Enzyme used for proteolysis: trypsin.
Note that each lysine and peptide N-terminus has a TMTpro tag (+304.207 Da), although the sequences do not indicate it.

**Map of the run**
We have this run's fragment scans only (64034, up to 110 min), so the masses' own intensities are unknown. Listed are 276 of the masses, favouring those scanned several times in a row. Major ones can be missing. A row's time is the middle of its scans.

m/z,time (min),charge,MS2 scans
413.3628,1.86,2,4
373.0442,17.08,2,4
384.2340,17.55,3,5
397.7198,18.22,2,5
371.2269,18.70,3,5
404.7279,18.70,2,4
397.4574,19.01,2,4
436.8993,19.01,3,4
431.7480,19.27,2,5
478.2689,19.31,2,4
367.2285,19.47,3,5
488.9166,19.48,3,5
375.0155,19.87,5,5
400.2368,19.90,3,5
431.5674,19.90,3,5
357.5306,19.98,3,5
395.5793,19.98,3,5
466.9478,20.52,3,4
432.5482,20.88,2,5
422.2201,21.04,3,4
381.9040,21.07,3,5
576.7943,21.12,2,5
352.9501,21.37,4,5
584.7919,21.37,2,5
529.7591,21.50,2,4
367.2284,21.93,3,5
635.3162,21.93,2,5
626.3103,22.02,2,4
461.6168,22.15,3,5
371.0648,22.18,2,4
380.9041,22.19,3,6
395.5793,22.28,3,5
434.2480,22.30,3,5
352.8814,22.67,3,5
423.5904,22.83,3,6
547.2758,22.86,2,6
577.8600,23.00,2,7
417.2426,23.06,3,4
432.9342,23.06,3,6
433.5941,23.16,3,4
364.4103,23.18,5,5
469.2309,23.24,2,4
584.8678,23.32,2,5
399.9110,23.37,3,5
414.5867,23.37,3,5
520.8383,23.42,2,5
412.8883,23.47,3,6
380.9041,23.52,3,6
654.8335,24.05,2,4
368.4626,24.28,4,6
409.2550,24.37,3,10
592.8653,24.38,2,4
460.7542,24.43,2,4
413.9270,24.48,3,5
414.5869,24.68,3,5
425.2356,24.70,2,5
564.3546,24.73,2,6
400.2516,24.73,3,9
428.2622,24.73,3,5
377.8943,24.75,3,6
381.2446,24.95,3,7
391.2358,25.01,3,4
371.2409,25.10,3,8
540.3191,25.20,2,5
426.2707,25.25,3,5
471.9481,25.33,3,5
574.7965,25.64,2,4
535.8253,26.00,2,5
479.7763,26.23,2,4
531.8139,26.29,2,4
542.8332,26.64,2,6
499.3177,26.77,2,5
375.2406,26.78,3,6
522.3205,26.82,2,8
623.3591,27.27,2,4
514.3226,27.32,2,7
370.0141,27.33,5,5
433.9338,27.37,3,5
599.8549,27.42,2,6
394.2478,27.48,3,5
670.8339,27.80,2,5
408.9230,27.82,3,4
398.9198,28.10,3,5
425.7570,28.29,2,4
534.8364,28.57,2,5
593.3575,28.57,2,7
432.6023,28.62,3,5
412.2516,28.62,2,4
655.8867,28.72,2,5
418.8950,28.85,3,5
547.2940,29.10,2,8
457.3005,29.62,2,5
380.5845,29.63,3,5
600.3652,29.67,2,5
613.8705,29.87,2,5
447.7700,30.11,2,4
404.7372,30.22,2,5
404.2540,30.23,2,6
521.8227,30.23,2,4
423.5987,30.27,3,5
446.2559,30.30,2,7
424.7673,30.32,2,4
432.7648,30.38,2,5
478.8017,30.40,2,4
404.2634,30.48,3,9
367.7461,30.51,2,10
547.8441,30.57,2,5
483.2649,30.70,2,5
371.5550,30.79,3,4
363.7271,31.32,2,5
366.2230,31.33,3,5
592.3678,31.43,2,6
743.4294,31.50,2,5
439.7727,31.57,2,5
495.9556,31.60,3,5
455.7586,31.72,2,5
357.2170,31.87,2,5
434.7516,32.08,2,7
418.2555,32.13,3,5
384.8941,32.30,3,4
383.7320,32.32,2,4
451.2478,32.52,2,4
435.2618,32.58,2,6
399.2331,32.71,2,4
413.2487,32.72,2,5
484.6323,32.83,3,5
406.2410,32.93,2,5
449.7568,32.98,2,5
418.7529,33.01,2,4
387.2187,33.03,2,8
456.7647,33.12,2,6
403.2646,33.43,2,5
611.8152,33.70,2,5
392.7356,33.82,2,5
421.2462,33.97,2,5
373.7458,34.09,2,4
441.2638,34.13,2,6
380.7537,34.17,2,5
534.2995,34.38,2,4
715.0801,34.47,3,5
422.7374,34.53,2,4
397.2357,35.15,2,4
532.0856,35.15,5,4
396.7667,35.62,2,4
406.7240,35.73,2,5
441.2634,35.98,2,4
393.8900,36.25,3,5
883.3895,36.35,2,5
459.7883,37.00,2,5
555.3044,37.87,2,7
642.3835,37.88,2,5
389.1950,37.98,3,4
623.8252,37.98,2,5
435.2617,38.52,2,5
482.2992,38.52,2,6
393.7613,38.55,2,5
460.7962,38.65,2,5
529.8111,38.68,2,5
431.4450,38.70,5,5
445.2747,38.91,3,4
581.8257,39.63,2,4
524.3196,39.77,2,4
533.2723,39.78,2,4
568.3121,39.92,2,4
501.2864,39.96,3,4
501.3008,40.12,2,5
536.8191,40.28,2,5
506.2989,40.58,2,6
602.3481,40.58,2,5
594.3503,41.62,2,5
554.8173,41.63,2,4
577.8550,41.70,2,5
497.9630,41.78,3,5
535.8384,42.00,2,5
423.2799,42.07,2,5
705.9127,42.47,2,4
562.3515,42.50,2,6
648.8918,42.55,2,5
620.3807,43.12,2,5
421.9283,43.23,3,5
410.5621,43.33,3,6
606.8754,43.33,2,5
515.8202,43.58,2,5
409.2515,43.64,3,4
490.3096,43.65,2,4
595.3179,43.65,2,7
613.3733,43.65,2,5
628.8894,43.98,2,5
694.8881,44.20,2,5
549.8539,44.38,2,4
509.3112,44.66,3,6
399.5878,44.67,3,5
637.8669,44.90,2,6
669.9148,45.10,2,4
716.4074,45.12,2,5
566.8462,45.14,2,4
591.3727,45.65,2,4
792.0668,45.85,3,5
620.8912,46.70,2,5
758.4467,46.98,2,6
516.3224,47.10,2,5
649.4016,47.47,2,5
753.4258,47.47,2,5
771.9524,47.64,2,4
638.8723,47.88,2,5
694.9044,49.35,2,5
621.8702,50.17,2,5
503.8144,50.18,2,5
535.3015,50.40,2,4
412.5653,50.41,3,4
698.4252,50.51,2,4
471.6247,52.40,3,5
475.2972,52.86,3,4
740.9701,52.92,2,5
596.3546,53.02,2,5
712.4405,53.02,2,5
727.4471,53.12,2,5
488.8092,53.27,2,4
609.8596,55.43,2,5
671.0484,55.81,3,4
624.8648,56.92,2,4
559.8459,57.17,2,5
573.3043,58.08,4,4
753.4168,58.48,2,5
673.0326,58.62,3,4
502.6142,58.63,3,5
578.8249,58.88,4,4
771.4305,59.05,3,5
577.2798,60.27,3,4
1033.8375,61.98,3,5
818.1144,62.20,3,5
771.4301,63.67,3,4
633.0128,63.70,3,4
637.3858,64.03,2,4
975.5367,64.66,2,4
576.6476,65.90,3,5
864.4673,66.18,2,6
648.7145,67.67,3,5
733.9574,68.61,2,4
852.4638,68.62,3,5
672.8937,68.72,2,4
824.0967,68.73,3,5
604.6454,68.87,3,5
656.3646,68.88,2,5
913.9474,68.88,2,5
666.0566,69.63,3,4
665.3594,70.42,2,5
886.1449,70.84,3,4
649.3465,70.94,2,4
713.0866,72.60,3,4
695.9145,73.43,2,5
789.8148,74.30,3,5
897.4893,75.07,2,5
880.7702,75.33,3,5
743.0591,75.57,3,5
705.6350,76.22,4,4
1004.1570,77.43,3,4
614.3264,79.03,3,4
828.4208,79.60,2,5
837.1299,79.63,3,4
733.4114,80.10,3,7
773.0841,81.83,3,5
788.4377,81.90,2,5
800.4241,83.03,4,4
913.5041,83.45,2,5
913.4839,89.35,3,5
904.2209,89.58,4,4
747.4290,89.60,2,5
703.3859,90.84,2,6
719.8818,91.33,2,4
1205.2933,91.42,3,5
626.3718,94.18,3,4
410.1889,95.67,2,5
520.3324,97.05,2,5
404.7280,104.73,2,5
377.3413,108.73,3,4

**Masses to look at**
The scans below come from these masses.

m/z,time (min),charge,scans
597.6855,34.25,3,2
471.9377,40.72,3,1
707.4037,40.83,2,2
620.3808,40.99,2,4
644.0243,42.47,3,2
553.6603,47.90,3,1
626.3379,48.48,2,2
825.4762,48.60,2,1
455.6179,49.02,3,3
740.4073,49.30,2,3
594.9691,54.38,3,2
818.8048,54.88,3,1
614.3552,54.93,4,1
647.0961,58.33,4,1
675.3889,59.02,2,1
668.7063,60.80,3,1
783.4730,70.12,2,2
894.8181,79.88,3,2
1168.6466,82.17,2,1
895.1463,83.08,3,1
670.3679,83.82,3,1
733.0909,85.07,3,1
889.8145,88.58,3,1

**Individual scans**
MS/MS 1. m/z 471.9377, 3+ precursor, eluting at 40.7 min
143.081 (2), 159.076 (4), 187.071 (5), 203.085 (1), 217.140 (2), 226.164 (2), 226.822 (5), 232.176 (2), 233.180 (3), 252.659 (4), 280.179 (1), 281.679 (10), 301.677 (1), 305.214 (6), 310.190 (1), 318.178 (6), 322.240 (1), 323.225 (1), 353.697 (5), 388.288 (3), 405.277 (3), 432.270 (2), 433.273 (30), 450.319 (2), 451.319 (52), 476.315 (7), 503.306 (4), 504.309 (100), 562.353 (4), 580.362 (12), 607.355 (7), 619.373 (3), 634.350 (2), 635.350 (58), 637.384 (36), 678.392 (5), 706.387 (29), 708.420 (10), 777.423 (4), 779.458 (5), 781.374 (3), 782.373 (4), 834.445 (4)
Ions assigned: 451.319 is y1 +K, 226.164 is y1^2, 580.362 is y2 +E, 637.384 is y3 +G, 708.420 is y4 +A, 779.458 is y5 +A, 433.273 is b1 +Q, 504.309 is b2 +A, 635.350 is b3 +M, 706.387 is b4 +A, 777.423 is b5 +A, 834.445 is b6 +G, 562.353 is y2-H2O, 281.679 is y2-H2O^2, 619.373 is y3-H2O, 310.190 is y3-H2O^2, 405.277 is a1, 476.315 is a2, 607.355 is a3, 678.392 is a4, 143.081 is internal AA, 159.076 is internal GE-CO, 187.071 is internal GE, 203.085 is internal AM, 305.214 is whole tag
Possible sequences:
1. QAMAAGEK, almost certain, 99%

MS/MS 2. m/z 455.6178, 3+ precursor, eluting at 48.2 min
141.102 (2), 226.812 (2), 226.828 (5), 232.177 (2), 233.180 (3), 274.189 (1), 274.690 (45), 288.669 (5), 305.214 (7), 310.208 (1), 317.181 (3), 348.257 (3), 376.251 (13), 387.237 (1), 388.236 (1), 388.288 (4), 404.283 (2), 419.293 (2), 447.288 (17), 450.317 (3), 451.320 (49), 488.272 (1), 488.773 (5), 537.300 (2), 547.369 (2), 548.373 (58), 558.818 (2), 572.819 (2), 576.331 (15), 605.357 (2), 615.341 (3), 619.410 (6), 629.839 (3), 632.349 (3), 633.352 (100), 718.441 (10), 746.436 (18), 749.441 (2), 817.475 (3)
Ions assigned: 451.320 is y1 +K, 548.373 is y2 +P, 274.690 is y2^2, 619.410 is y3 +A, 310.208 is y3^2, 376.251 is b1 +A, 447.288 is b2 +A, 576.331 is b3 +E, 633.352 is b4 +G, 746.436 is b5 +I, 817.475 is b6 +A, 615.341 is b4-H2O, 348.257 is a1, 419.293 is a2, 605.357 is a4, 718.441 is a5, 305.214 is whole tag
Possible sequences:
1. AAEGIAPK, almost certain, 99%

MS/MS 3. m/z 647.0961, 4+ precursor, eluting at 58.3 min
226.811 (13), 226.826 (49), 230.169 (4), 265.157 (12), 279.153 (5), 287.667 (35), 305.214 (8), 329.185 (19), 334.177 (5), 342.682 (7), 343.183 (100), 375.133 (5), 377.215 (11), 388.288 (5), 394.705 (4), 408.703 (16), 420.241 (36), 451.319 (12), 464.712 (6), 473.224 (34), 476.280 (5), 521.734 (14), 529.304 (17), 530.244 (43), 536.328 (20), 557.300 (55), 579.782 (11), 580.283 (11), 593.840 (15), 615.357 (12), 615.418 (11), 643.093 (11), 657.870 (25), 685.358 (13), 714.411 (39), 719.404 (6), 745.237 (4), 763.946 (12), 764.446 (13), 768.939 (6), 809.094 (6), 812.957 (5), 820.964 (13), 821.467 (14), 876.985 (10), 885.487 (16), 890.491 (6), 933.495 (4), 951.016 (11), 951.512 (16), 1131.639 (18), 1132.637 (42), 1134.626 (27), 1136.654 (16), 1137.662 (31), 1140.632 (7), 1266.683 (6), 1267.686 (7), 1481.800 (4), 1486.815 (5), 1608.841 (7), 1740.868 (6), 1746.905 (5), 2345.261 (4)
Ions assigned: 377.215 is y3 +TTR, 476.280 is y4 +V, 536.328 is y6^2 +KY, 593.840 is y7^2 +D, 657.870 is y8^2 +Q, 714.411 is y9^2 +L, 763.946 is y10^2 +V, 820.964 is y11^2 +N, 885.487 is y12^2 +E, 951.016 is y13^2 +M, 420.241 is b1 +D, 557.300 is b2 +H, 279.153 is b2^2, 685.358 is b3 +Q, 343.183 is b3^2, 408.703 is b4^2 +M, 473.224 is b5^2 +E, 530.244 is b6^2 +N, 579.782 is b7^2 +V, 334.177 is b3-H2O^2, 464.712 is b5-NH3^2, 521.734 is b6-NH3^2, 529.304 is a2, 375.133 is internal MEN, 305.214 is whole tag, 580.283 is b7^2 iso1, 764.446 is y10^2 iso1, 821.467 is y11^2 iso1, 951.512 is y13^2 iso1
Possible sequences:
1. DHQMENVLQDKYVTTR, almost certain, 99%

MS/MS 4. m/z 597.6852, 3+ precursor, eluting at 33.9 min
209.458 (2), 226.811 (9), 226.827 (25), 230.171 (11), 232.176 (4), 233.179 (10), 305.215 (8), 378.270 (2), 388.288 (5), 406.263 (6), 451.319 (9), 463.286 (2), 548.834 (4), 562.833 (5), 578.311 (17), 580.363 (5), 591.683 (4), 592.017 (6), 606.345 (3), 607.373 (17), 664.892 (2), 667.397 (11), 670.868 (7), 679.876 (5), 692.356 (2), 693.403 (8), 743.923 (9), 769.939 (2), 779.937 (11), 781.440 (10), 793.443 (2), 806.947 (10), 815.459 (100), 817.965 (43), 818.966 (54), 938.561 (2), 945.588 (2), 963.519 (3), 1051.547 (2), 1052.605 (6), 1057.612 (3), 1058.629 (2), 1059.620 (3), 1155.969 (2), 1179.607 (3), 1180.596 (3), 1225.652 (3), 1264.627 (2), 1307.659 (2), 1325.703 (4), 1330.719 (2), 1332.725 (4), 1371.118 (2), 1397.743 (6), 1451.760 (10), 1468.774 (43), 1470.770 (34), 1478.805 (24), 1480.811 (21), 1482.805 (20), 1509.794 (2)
Ions assigned: 451.319 is y1 +K, 580.363 is y2 +E, 667.397 is y3 +S, 607.373 is y5^2 +NK, 664.892 is y6^2 +D, 693.403 is y7^2 +G, 406.263 is b1 +T, 463.286 is b2 +G, 578.311 is b3 +D, 692.356 is b4 +N, 562.833 is b5^2 +K, 606.345 is b6^2 +S, 670.868 is b7^2 +E, 378.270 is a1, 591.683 is prec-H2O^3, 592.017 is prec-NH3^3, 305.215 is whole tag
Possible sequences:
1. TGDNKSEK, almost certain, 99%

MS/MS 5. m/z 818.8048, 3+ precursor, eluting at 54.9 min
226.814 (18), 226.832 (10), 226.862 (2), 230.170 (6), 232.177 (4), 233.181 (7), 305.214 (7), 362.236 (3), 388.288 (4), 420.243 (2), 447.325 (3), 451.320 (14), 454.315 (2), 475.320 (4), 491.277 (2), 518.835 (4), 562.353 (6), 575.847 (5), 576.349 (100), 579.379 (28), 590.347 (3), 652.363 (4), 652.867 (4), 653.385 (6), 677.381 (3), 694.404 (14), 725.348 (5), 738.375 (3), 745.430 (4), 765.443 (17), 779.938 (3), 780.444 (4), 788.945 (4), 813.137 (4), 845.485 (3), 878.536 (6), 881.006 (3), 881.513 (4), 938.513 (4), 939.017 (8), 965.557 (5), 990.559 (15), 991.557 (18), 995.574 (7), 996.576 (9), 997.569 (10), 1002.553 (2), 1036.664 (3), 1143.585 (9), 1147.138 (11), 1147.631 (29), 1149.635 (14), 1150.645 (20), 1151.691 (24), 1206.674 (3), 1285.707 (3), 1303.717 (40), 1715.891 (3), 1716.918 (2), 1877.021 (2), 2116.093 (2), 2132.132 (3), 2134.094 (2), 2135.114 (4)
Ions assigned: 451.320 is y1 +K, 579.379 is y2 +Q, 694.404 is y3 +D, 765.443 is y4 +A, 965.557 is y6 +SL, 1149.635 is y8 +PS, 1206.674 is y9 +G, 1303.717 is y10 +P, 652.363 is y10^2, 362.236 is b1 +G, 475.320 is b2 +I, 454.315 is b3^2 +K, 1036.664 is b4 +E, 518.835 is b4^2, 1151.691 is b5 +D, 576.349 is b5^2, 653.385 is b7^2 +PG, 745.430 is b9^2 +PS, 788.945 is b10^2 +S, 845.485 is b11^2 +L, 881.006 is b12^2 +A, 938.513 is b13^2 +D, 1002.553 is b14^2 +Q, 562.353 is y2-NH3, 677.381 is y3-NH3, 1285.707 is y10-H2O, 779.938 is b10-H2O^2, 447.325 is a2, 813.137 is prec-NH3^3, 305.214 is whole tag, 652.867 is y10^2 iso1, 780.444 is b10-H2O^2 iso1, 881.513 is b12^2 iso1, 939.017 is b13^2 iso1, 1150.645 is y8 iso1
Possible sequences:
1. GIKEDPGPSSLADQK, almost certain, 99%

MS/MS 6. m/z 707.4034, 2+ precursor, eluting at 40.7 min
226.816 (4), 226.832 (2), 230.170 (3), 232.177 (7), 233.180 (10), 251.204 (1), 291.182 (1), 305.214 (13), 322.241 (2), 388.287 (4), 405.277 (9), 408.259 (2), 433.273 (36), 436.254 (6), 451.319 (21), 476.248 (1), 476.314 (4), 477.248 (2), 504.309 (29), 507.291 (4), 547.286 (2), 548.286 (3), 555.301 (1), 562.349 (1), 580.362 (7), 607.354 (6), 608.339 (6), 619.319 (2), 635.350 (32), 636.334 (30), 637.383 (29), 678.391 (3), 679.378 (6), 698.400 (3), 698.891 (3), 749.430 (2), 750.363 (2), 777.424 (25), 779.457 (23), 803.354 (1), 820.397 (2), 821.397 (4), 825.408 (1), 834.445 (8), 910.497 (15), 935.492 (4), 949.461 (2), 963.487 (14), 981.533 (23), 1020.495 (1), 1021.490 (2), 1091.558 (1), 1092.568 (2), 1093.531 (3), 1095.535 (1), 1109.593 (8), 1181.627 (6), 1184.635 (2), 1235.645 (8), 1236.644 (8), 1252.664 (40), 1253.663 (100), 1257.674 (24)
The same neutral mass as scan 1, in a different charge state and at about the same time. Shared peaks include that scan's b2, b3, b5, b6, y1, y2, y3 and y5.
Ions assigned: 451.319 is y1 +K, 580.362 is y2 +E, 637.383 is y3 +G, 779.457 is y5 +AA, 910.497 is y6 +M, 981.533 is y7 +A, 433.273 is b1 +Q, 504.309 is b2 +A, 635.350 is b3 +M, 777.424 is b5 +AA, 834.445 is b6 +G, 963.487 is b7 +E, 562.349 is y2-H2O, 405.277 is a1, 476.314 is a2, 607.354 is a3, 749.430 is a5, 935.492 is a7, 698.400 is prec-H2O^2, 698.891 is prec-NH3^2, 305.214 is whole tag
Possible sequences:
1. QAMAAGEK, almost certain, 99%

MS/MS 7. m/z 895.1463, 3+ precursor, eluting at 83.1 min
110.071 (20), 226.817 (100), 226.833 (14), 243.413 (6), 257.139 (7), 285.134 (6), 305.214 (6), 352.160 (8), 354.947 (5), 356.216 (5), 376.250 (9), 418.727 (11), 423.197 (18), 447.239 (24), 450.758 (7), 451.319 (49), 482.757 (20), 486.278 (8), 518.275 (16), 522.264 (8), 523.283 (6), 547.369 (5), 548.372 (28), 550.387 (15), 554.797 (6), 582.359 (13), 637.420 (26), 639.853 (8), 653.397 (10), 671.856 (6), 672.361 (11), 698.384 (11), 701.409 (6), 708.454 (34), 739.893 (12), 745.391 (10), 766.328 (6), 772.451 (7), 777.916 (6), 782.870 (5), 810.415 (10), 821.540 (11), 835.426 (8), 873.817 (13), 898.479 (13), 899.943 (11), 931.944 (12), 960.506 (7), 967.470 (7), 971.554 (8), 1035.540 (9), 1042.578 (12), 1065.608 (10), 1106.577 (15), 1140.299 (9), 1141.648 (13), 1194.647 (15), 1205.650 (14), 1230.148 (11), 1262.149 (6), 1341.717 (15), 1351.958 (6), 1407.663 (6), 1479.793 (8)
Ions assigned: 451.319 is y1 +K, 550.387 is y2 +V, 637.420 is y3 +S, 708.454 is y4 +A, 821.540 is y5 +L, 1065.608 is y7 +DQ(+0.98), 1194.647 is y8 +E, 1341.717 is y9 +F, 739.893 is y10^2 +H, 376.250 is b1 +A, 523.283 is b2 +M(+15.99), 1035.540 is b8, 1106.577 is b9 +A, 1205.650 is b10 +V, 671.856 is b11^2 +H, 745.391 is b12^2 +F, 931.944 is b15^2 +EDQ(+0.98), 701.409 is b4-CH4SO, 772.451 is b5-CH4SO, 1042.578 is b9-CH4SO, 1141.648 is b10-CH4SO, 873.817 is prec-CH4SO^3, 110.071 is imm. H, 305.214 is whole tag
Possible sequences:
1. AM(+15.99)IEAGAAAVHFEDQ(+0.98)LASVK, highly likely, 95%

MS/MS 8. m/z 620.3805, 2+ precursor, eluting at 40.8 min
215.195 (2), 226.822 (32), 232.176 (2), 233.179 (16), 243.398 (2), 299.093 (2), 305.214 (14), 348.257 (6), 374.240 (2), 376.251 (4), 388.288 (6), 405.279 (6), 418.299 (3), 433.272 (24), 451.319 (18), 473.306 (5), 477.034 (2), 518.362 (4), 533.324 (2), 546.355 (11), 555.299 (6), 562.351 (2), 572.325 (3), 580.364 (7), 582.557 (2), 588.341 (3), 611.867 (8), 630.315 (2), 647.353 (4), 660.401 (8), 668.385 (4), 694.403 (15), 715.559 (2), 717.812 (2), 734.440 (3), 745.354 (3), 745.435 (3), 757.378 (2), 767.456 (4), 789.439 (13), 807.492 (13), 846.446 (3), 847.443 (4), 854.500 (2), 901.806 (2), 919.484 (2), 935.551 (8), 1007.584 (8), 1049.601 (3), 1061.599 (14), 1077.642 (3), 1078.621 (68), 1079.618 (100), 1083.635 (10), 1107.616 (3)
Ions assigned: -
Possible sequences: unidentified

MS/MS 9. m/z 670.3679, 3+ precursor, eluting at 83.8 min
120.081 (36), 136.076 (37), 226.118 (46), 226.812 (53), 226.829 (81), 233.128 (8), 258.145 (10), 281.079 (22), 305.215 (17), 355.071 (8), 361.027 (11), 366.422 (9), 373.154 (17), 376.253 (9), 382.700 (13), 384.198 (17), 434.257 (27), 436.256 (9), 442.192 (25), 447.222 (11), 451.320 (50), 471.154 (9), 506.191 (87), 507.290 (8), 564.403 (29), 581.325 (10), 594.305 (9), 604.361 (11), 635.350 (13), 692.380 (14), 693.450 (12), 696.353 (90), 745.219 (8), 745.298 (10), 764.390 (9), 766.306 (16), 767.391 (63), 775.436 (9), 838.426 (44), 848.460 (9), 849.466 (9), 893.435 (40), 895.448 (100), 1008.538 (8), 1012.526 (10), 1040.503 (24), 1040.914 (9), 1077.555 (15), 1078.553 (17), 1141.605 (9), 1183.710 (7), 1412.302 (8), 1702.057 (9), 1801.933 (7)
Ions assigned: 451.320 is y1 +K, 564.403 is y2 +L, 693.450 is y3 +E, 376.253 is b1 +A, 507.290 is b2 +M, 635.350 is b3 +Q, 764.390 is b4 +E, 893.435 is b5 +E, 1040.503 is b6 +F, 120.081 is imm. F, 136.076 is imm. Y, 305.215 is whole tag
Possible sequences:
1. AMQEEFYLELK, almost certain, 99%

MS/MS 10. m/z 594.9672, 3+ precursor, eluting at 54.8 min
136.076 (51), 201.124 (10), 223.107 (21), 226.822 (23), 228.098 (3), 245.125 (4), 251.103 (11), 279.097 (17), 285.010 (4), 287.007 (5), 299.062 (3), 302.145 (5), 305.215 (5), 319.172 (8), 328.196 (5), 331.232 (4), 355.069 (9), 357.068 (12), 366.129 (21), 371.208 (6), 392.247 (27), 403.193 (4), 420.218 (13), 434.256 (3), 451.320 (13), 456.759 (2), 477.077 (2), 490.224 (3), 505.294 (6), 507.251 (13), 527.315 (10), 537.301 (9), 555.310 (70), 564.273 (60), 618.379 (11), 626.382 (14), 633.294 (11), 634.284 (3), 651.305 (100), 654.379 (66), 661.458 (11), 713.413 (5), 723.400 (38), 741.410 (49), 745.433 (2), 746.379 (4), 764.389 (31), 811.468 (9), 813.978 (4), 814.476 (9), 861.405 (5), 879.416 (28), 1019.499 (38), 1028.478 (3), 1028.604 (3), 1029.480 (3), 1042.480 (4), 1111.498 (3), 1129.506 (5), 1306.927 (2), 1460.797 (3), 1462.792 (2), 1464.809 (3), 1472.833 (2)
Ions assigned: 319.172 is y3 +GSR, 420.218 is y4 +T, 507.251 is y5 +S, 564.273 is y6 +G, 651.305 is y7 +S, 764.389 is y8 +L, 879.416 is y9 +D, 1042.480 is y10 +Y, 1129.506 is y11 +S, 392.247 is b1 +S, 555.310 is b2 +Y, 654.379 is b3 +V, 741.410 is b4 +S, 1019.499 is b6 +YD, 245.125 is y2-NH3, 302.145 is y3-NH3, 403.193 is y4-NH3, 490.224 is y5-NH3, 633.294 is y7-H2O, 634.284 is y7-NH3, 746.379 is y8-H2O, 861.405 is y9-H2O, 1111.498 is y11-H2O, 537.301 is b2-H2O, 723.400 is b4-H2O, 527.315 is a2, 626.382 is a3, 713.413 is a4, 201.124 is internal LS, 223.107 is internal SY-CO, 251.103 is internal SY, 279.097 is internal YD, 366.129 is internal SYD, 136.076 is imm. Y, 305.215 is whole tag
Possible sequences:
1. SYVSYDLSGSTGSR, almost certain, 99%

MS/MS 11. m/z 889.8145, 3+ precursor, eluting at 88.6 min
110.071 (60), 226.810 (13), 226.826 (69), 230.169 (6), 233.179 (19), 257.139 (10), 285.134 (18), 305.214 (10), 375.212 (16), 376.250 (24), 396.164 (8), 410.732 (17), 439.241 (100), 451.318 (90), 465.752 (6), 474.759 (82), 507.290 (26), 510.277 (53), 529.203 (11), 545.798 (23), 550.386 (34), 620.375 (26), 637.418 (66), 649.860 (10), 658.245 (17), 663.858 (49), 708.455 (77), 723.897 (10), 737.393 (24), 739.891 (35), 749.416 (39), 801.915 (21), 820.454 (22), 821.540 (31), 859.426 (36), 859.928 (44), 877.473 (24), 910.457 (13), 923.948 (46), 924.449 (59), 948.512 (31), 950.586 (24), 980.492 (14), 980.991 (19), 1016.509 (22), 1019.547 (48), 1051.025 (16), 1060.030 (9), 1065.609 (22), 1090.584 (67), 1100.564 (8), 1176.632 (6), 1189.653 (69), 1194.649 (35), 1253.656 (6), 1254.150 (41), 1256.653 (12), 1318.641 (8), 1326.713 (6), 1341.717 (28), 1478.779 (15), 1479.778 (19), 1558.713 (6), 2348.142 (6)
Compared with scan 7, the neutral mass is about 16.00 Da lighter. Shared peaks include scan 7's y2, y3, y4, y5, y7, y8, y9 and y10^2. Moved by the same mass, divided by the ion's charge: scan 7's b2 to 507.290, b8 to 1019.547, b9 to 1090.584, b10 to 1189.653, b11^2 to 663.858.
Ions assigned: 451.318 is y1 +K, 550.386 is y2 +V, 637.418 is y3 +S, 708.455 is y4 +A, 821.540 is y5 +L, 950.586 is y6 +Q(+0.98), 1065.609 is y7 +D, 1194.649 is y8 +E, 1341.717 is y9 +F, 1478.779 is y10 +H, 739.891 is y10^2, 376.250 is b1 +A, 507.290 is b2 +M, 620.375 is b3 +I, 749.416 is b4 +E, 820.454 is b5 +A, 877.473 is b6 +G, 948.512 is b7 +A, 1019.547 is b8 +A, 1090.584 is b9 +A, 1189.653 is b10 +V, 1326.713 is b11 +H, 663.858 is b11^2, 737.393 is b12^2 +F, 801.915 is b13^2 +E, 859.426 is b14^2 +D, 923.948 is b15^2 +Q(+0.98), 980.492 is b16^2 +L, 1176.632 is y8-H2O, 257.139 is internal HF-CO, 285.134 is internal HF, 529.203 is internal HFED, 110.071 is imm. H, 305.214 is whole tag, 859.928 is b14^2 iso1, 924.449 is b15^2 iso1, 980.991 is b16^2 iso1, 1479.778 is y10 iso1
Possible sequences:
1. AMIEAGAAAVHFEDQ(+0.98)LASVK, almost certain, 99%

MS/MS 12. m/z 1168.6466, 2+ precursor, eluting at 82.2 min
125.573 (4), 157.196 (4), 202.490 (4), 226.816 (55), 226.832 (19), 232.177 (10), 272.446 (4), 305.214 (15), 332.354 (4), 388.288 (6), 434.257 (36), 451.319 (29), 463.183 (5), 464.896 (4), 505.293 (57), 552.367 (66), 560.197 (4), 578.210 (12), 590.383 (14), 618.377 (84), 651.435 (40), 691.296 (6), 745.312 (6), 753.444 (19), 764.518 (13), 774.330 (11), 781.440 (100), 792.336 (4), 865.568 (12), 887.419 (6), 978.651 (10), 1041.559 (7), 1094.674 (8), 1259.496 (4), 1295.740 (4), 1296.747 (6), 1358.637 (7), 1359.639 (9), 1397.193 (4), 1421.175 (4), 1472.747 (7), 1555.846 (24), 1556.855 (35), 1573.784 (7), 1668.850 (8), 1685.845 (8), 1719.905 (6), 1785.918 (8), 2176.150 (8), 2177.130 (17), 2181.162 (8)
Ions assigned: 451.319 is y1 +K, 552.367 is y2 +T, 651.435 is y3 +V, 764.518 is y4 +I, 865.568 is y5 +T, 978.651 is y6 +L, 1295.740 is y9 +SDD, 1555.846 is y11 +PY, 434.257 is b1 +E, 505.293 is b2 +A, 618.377 is b3 +L, 781.440 is b4 +Y, 1041.559 is b6 +PY, 1358.637 is b9 +SDD, 1685.845 is b12 +LTI, 590.383 is a3, 753.444 is a4, 463.183 is internal PYSD, 578.210 is internal PYSDD, 691.296 is internal PYSDDL, 305.214 is whole tag, 1296.747 is y9 iso1, 1359.639 is b9 iso1, 1556.855 is y11 iso1
Possible sequences:
1. EALYPYSDDLTIVTK, almost certain, 99%

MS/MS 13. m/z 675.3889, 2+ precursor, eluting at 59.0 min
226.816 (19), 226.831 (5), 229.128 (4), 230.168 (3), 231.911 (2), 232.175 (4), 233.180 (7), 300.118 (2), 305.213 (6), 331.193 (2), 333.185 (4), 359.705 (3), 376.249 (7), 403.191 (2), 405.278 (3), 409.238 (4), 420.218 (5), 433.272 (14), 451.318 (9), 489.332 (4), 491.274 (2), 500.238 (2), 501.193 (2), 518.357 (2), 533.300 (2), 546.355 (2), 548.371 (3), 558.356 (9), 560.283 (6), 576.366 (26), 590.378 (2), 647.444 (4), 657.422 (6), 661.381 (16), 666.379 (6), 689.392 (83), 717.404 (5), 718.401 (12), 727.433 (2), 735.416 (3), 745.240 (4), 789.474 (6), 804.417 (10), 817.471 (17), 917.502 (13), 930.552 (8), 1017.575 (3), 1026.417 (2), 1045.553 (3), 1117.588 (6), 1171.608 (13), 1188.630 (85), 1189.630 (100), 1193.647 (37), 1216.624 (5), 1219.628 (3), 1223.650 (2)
Ions assigned: 333.185 is y3 +SAR, 420.218 is y4 +S, 533.300 is y5 +L, 689.392 is y7 +GV, 804.417 is y8 +D, 917.502 is y9 +L, 433.272 is b1 +Q, 546.355 is b2 +L, 661.381 is b3 +D, 718.401 is b4 +G, 817.471 is b5 +V, 930.552 is b6 +L, 1017.575 is b7 +S, 229.128 is y2-NH3, 403.191 is y4-NH3, 405.278 is a1, 518.357 is a2, 789.474 is a5, 666.379 is prec-H2O^2, 305.213 is whole tag
Possible sequences:
1. QLDGVLSSAR, almost certain, 99%

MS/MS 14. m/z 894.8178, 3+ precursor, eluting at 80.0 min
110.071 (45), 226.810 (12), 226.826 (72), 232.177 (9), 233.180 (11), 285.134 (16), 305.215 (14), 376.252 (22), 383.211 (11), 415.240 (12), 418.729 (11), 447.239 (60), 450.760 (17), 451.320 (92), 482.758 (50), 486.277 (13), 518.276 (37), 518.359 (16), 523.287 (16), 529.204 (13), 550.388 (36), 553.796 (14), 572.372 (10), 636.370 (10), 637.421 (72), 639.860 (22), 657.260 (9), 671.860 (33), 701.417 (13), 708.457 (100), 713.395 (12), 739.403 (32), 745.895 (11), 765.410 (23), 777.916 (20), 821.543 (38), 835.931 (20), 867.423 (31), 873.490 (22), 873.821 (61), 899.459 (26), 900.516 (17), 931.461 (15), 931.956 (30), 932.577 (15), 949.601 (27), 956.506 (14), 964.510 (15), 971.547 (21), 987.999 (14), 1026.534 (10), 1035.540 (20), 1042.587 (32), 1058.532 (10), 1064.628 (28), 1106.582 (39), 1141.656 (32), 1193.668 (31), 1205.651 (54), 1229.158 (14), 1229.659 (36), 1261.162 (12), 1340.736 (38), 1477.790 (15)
Against scan 7, the neutral mass is about 0.99 Da lighter. The peaks in common include that scan's b9, b10, b11^2, y1, y2, y3, y4 and y5. Shifted by that mass, divided by the ion's charge: that scan's b15^2 to 931.461, y7 to 1064.628, y8 to 1193.668, y9 to 1340.736, y10^2 to 739.403.
Ions assigned: 451.320 is y1 +K, 550.388 is y2 +V, 637.421 is y3 +S, 708.457 is y4 +A, 821.543 is y5 +L, 949.601 is y6 +Q, 1064.628 is y7 +D, 1193.668 is y8 +E, 1340.736 is y9 +F, 1477.790 is y10 +H, 739.403 is y10^2, 376.252 is b1 +A, 523.287 is b2 +M(+15.99), 636.370 is b3 +I, 765.410 is b4 +E, 964.510 is b7 +AGA, 1035.540 is b8 +A, 1106.582 is b9 +A, 1205.651 is b10 +V, 671.860 is b11^2 +H, 867.423 is b14^2 +FED, 931.461 is b15^2 +Q, 987.999 is b16^2 +L, 932.577 is y6-NH3, 572.372 is b3-CH4SO, 701.417 is b4-CH4SO, 900.516 is b7-CH4SO, 971.547 is b8-CH4SO, 1042.587 is b9-CH4SO, 1141.656 is b10-CH4SO, 873.490 is prec-CH4SO^3, 285.134 is internal HF, 529.204 is internal HFED, 110.071 is imm. H, 305.215 is whole tag, 873.821 is prec-CH4SO^3 iso1, 931.956 is b15^2 iso1
Possible sequences:
1. AM(+15.99)IEAGAAAVHFEDQLASVK, highly likely, 90%
2. SMIEAGAAAVHFEDQLASVK, less likely, 5%

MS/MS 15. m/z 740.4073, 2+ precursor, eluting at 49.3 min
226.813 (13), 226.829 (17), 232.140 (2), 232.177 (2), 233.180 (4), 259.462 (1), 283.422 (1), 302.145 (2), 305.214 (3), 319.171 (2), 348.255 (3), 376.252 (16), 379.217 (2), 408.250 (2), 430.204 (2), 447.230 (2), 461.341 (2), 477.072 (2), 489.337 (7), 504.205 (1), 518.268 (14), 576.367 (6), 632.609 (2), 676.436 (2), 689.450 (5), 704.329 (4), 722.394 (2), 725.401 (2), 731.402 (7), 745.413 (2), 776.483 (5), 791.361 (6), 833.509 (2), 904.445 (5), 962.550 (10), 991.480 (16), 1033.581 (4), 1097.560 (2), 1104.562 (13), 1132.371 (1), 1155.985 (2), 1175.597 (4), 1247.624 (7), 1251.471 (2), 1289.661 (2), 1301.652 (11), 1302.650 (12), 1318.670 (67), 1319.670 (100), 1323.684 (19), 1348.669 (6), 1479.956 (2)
Ions assigned: 232.140 is y2 +GR, 319.171 is y3 +S, 447.230 is y4 +Q, 518.268 is y5 +A, 704.329 is y7 +GE, 791.361 is y8 +S, 904.445 is y9 +L, 991.480 is y10 +S, 1104.562 is y11 +I, 376.252 is b1 +A, 489.337 is b2 +I, 576.367 is b3 +S, 689.450 is b4 +L, 776.483 is b5 +S, 833.509 is b6 +G, 962.550 is b7 +E, 1033.581 is b8 +A, 302.145 is y3-NH3, 430.204 is y4-NH3, 348.255 is a1, 461.341 is a2, 731.402 is prec-H2O^2, 305.214 is whole tag
Possible sequences:
1. AISLSGEAQSGR, almost certain, 99%

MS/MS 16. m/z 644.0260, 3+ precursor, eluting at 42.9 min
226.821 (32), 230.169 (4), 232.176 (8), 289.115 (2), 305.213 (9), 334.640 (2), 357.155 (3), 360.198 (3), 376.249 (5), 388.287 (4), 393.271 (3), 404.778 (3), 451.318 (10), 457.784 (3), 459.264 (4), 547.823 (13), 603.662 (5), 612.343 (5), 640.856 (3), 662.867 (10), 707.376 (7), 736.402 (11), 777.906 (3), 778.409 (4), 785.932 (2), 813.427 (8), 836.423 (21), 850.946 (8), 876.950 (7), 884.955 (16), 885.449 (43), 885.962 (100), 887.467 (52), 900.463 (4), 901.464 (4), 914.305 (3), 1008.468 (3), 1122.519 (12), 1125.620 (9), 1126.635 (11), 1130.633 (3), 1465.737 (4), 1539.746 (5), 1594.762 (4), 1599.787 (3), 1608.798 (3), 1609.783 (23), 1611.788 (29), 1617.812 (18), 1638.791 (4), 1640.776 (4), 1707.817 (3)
Ions assigned: 360.198 is y3 +QGR, 459.264 is y4 +V, 707.376 is y6 +TF, 836.423 is y7 +E, 1008.468 is y9 +GD, 1122.519 is y11 +GG, 777.906 is y12^2 +K, 376.249 is b1 +A, 404.778 is b2^2 +K, 547.823 is b6^2, 612.343 is b7^2 +E, 662.867 is b8^2 +T, 736.402 is b9^2 +F, 785.932 is b10^2 +V, 305.213 is whole tag, 778.409 is y12^2 iso1
Possible sequences:
1. AKGGGDETFVQGR, almost certain, 99%

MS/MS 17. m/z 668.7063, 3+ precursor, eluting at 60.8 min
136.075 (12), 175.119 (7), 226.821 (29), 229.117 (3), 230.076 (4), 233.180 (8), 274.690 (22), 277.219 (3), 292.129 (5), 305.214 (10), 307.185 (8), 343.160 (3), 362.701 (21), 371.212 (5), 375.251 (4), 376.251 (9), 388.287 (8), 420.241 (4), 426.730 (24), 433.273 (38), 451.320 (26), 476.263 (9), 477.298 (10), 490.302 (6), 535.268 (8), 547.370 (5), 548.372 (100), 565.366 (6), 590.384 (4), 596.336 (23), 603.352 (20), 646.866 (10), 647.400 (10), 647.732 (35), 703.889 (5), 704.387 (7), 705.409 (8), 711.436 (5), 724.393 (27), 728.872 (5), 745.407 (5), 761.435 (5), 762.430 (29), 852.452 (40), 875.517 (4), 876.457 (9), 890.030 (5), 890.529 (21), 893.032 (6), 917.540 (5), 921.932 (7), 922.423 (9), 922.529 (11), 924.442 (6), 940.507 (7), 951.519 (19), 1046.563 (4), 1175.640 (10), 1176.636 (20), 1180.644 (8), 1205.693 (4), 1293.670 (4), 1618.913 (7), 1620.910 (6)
Ions assigned: 451.320 is y1 +K, 548.372 is y2 +P, 274.690 is y2^2, 711.436 is y3 +Y, 940.507 is y5 +DN, 433.273 is b1 +Q, 596.336 is b2 +Y, 724.393 is b3 +Q, 852.452 is b4 +Q, 951.519 is b5 +V, 1293.670 is b8 +IDN, 343.160 is internal IDN, 136.075 is imm. Y, 305.214 is whole tag
Possible sequences:
1. QYQQVIDNYPK, almost certain, 99%
Probably co-isolated: ATIDGLENM(+15.99)NSPEMVAAKR, 4+, precursor 668.61. Ions: 175.119 is y1, 477.298 is b2, 590.384 is b3, 705.409 is b4, 762.430 is b5, 875.517 is b6, 1205.693 is y8

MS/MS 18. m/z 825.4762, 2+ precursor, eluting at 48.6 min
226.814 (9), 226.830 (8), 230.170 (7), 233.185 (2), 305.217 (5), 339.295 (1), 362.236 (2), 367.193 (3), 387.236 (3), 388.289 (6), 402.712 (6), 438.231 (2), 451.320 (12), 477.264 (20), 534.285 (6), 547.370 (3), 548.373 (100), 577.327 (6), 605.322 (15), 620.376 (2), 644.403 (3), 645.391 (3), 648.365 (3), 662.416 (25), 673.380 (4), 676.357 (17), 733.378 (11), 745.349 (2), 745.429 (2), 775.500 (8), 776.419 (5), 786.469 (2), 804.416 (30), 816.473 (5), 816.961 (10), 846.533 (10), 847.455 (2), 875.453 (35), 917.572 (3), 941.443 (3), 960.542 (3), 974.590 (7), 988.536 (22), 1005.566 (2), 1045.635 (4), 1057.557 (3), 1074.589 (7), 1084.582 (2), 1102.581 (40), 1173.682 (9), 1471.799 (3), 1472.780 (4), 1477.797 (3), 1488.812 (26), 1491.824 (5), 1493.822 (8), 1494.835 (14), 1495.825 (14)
Ions assigned: 451.320 is y1 +K, 548.373 is y2 +P, 662.416 is y3 +N, 775.500 is y4 +L, 846.533 is y5 +A, 917.572 is y6 +A, 974.590 is y7 +G, 1045.635 is y8 +A, 1173.682 is y10 +GA, 362.236 is b1 +G, 477.264 is b2 +D, 534.285 is b3 +G, 605.322 is b4 +A, 676.357 is b5 +A, 733.378 is b6 +G, 804.416 is b7 +A, 875.453 is b8 +A, 988.536 is b9 +L, 1102.581 is b10 +N, 644.403 is y3-H2O, 645.391 is y3-NH3, 577.327 is a4, 648.365 is a5, 776.419 is a7, 847.455 is a8, 960.542 is a9, 1074.589 is a10, 816.473 is prec-H2O^2, 816.961 is prec-NH3^2, 305.217 is whole tag
Possible sequences:
1. GDGAAGAALNPK, almost certain, 99%

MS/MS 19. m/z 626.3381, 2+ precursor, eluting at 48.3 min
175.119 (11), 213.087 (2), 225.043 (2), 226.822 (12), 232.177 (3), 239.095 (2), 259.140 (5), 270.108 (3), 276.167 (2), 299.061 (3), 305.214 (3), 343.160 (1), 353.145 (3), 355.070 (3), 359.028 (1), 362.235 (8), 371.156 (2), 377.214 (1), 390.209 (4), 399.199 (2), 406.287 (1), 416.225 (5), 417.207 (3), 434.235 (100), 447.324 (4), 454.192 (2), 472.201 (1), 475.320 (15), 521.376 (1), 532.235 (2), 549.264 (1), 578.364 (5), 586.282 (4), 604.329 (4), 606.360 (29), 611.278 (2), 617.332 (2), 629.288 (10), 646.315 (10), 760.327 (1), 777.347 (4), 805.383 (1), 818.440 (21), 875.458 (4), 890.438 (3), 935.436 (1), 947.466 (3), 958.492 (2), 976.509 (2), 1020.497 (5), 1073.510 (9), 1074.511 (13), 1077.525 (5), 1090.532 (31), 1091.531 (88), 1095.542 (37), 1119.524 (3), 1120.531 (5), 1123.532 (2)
Ions assigned: 175.119 is y1 +R, 276.167 is y2 +T, 377.214 is y3 +T, 434.235 is y4 +G, 549.264 is y5 +D, 646.315 is y6 +P, 777.347 is y7 +M, 890.438 is y8 +L, 362.235 is b1 +G, 475.320 is b2 +L, 606.360 is b3 +M, 818.440 is b5 +PD, 875.458 is b6 +G, 976.509 is b7 +T, 259.140 is y2-NH3, 416.225 is y4-H2O, 417.207 is y4-NH3, 532.235 is y5-NH3, 629.288 is y6-NH3, 760.327 is y7-NH3, 958.492 is b7-H2O, 447.324 is a2, 578.364 is a3, 617.332 is prec-H2O^2, 213.087 is internal PD, 270.108 is internal PDG, 371.156 is internal PDGT, 472.201 is internal PDGTT, 305.214 is whole tag
Possible sequences:
1. GLMPDGTTR, almost certain, 99%

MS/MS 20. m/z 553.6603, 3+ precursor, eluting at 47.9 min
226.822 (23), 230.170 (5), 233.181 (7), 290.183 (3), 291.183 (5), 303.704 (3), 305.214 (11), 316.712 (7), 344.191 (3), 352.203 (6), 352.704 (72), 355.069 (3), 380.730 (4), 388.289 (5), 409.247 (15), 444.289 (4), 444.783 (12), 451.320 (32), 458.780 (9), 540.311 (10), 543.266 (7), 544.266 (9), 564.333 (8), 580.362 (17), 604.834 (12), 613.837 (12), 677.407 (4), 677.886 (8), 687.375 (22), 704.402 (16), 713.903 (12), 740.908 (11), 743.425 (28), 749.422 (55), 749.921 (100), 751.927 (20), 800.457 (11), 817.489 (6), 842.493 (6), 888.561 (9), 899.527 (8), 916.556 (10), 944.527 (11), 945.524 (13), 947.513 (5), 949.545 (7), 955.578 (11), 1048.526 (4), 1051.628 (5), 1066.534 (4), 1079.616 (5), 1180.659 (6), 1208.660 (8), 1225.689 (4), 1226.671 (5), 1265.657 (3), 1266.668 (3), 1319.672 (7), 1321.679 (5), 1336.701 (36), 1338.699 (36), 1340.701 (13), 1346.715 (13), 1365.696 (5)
Ions assigned: 451.320 is y1 +K, 580.362 is y2 +E, 743.425 is y3 +Y, 842.493 is y4 +V, 955.578 is y5 +L, 704.402 is b3 +RQD, 352.704 is b3^2, 817.489 is b4 +L, 409.247 is b4^2, 916.556 is b5 +V, 458.780 is b5^2, 1079.616 is b6 +Y, 540.311 is b6^2, 1208.660 is b7 +E, 604.834 is b7^2, 1180.659 is y7-H2O, 687.375 is b3-NH3, 344.191 is b3-NH3^2, 800.457 is b4-NH3, 899.527 is b5-NH3, 888.561 is a5, 1051.628 is a6, 305.214 is whole tag
Possible sequences:
1. RQDLVYEK, almost certain, 99%

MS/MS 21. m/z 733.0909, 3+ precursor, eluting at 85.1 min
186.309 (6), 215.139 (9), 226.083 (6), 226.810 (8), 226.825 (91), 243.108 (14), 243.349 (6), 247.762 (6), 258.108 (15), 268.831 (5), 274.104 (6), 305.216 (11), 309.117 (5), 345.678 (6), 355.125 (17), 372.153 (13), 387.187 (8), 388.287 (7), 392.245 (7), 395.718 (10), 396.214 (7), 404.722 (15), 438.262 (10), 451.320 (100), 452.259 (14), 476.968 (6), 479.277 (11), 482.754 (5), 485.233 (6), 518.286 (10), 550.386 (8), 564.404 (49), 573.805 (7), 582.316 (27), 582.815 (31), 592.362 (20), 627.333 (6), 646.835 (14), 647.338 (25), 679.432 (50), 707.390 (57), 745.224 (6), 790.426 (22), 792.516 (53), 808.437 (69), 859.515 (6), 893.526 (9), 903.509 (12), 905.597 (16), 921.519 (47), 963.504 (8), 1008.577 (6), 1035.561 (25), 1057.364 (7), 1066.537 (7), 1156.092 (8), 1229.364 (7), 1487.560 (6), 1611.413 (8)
Ions assigned: 451.320 is y1 +K, 564.404 is y2 +I, 679.432 is y3 +D, 792.516 is y4 +L, 905.597 is y5 +I, 903.509 is y13^2, 392.245 is b1 +S, 479.277 is b2 +S, 592.362 is b3 +L, 707.390 is b4 +D, 808.437 is b5 +T, 921.519 is b6 +L, 1035.561 is b7 +N, 790.426 is b5-H2O, 893.526 is a6, 215.139 is internal TL, 243.108 is internal NQ, 258.108 is internal QE, 372.153 is internal NQE, 485.233 is internal LNQE, 305.216 is whole tag
Possible sequences:
1. SSLDTLNQEILDIK, almost certain, 99%

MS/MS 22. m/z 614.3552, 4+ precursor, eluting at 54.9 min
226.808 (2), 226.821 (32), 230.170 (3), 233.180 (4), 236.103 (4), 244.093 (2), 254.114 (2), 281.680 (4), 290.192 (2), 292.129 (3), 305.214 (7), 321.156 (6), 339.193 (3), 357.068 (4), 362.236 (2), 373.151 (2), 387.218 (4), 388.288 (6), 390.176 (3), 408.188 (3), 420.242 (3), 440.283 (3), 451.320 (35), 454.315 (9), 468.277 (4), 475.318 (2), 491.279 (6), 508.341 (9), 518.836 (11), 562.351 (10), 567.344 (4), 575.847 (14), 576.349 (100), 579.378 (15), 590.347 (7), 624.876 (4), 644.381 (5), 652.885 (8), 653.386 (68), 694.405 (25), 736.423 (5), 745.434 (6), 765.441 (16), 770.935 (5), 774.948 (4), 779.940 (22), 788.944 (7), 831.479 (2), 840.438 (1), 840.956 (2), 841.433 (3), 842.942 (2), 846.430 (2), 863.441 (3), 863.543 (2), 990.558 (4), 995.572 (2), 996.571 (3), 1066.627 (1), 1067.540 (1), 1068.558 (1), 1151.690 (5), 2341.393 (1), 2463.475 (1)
Same neutral mass as scan 5, at another charge and at about the same time. The peaks in common include scan 5's b5^2, b7^2, b9^2, b10^2, y1, y2, y3 and y4.
Ions assigned: 451.320 is y1 +K, 579.378 is y2 +Q, 290.192 is y2^2, 694.405 is y3 +D, 765.441 is y4 +A, 362.236 is b1 +G, 475.318 is b2 +I, 454.315 is b3^2 +K, 518.836 is b4^2 +E, 1151.690 is b5 +D, 576.349 is b5^2, 624.876 is b6^2 +P, 653.386 is b7^2 +G, 745.434 is b9^2 +PS, 788.944 is b10^2 +S, 562.351 is y2-NH3, 281.680 is y2-NH3^2, 339.193 is y3-NH3^2, 567.344 is b5-H2O^2, 644.381 is b7-H2O^2, 736.423 is b9-H2O^2, 779.940 is b10-H2O^2, 244.093 is internal DQ, 305.214 is whole tag
Possible sequences:
1. GIKEDPGPSSLADQK, almost certain, 99%

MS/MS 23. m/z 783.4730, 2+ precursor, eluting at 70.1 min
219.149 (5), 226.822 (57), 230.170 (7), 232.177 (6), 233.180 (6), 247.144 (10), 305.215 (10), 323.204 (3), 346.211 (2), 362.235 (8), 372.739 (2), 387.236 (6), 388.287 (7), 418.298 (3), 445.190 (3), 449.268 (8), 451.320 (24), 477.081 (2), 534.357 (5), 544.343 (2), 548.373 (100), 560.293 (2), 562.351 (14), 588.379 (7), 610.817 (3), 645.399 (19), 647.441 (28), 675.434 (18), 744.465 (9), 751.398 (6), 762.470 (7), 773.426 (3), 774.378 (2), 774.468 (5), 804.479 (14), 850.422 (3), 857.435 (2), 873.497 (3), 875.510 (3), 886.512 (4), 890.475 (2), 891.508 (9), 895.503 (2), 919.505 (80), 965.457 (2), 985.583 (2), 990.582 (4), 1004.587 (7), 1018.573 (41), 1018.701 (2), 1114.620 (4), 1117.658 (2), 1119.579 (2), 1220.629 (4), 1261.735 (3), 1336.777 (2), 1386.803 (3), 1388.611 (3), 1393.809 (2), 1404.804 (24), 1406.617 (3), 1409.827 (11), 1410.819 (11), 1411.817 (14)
Ions assigned: 451.320 is y1 +K, 548.373 is y2 +P, 647.441 is y3 +V, 762.470 is y4 +D, 891.508 is y5 +E, 1004.587 is y6 +L, 362.235 is b1 +G, 449.268 is b2 +S, 562.351 is b3 +L, 675.434 is b4 +L, 804.479 is b5 +E, 919.505 is b6 +D, 1018.573 is b7 +V, 873.497 is y5-H2O, 544.343 is b3-H2O, 534.357 is a3, 990.582 is a7, 774.468 is prec-H2O^2, 305.215 is whole tag
Possible sequences:
1. GSLLEDVPK, almost certain, 99%

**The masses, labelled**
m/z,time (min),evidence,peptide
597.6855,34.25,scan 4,TGDNKSEK
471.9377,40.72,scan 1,QAMAAGEK
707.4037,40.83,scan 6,QAMAAGEK
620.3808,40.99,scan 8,unlabelled
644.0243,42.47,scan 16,AKGGGDETFVQGR
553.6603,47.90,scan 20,RQDLVYEK
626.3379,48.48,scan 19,GLMPDGTTR
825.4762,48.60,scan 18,GDGAAGAALNPK
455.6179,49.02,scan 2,AAEGIAPK
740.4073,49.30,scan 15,AISLSGEAQSGR
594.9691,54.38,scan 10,SYVSYDLSGSTGSR
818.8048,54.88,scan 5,GIKEDPGPSSLADQK
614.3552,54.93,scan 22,GIKEDPGPSSLADQK
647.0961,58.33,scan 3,DHQMENVLQDKYVTTR
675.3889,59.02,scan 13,QLDGVLSSAR
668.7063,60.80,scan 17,QYQQVIDNYPK
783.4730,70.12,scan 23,GSLLEDVPK
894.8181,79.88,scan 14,AM(+15.99)IEAGAAAVHFEDQLASVK
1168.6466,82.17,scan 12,EALYPYSDDLTIVTK
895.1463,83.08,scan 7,AM(+15.99)IEAGAAAVHFEDQ(+0.98)LASVK
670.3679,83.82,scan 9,AMQEEFYLELK
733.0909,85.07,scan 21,SSLDTLNQEILDIK
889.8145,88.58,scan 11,AMIEAGAAAVHFEDQ(+0.98)LASVK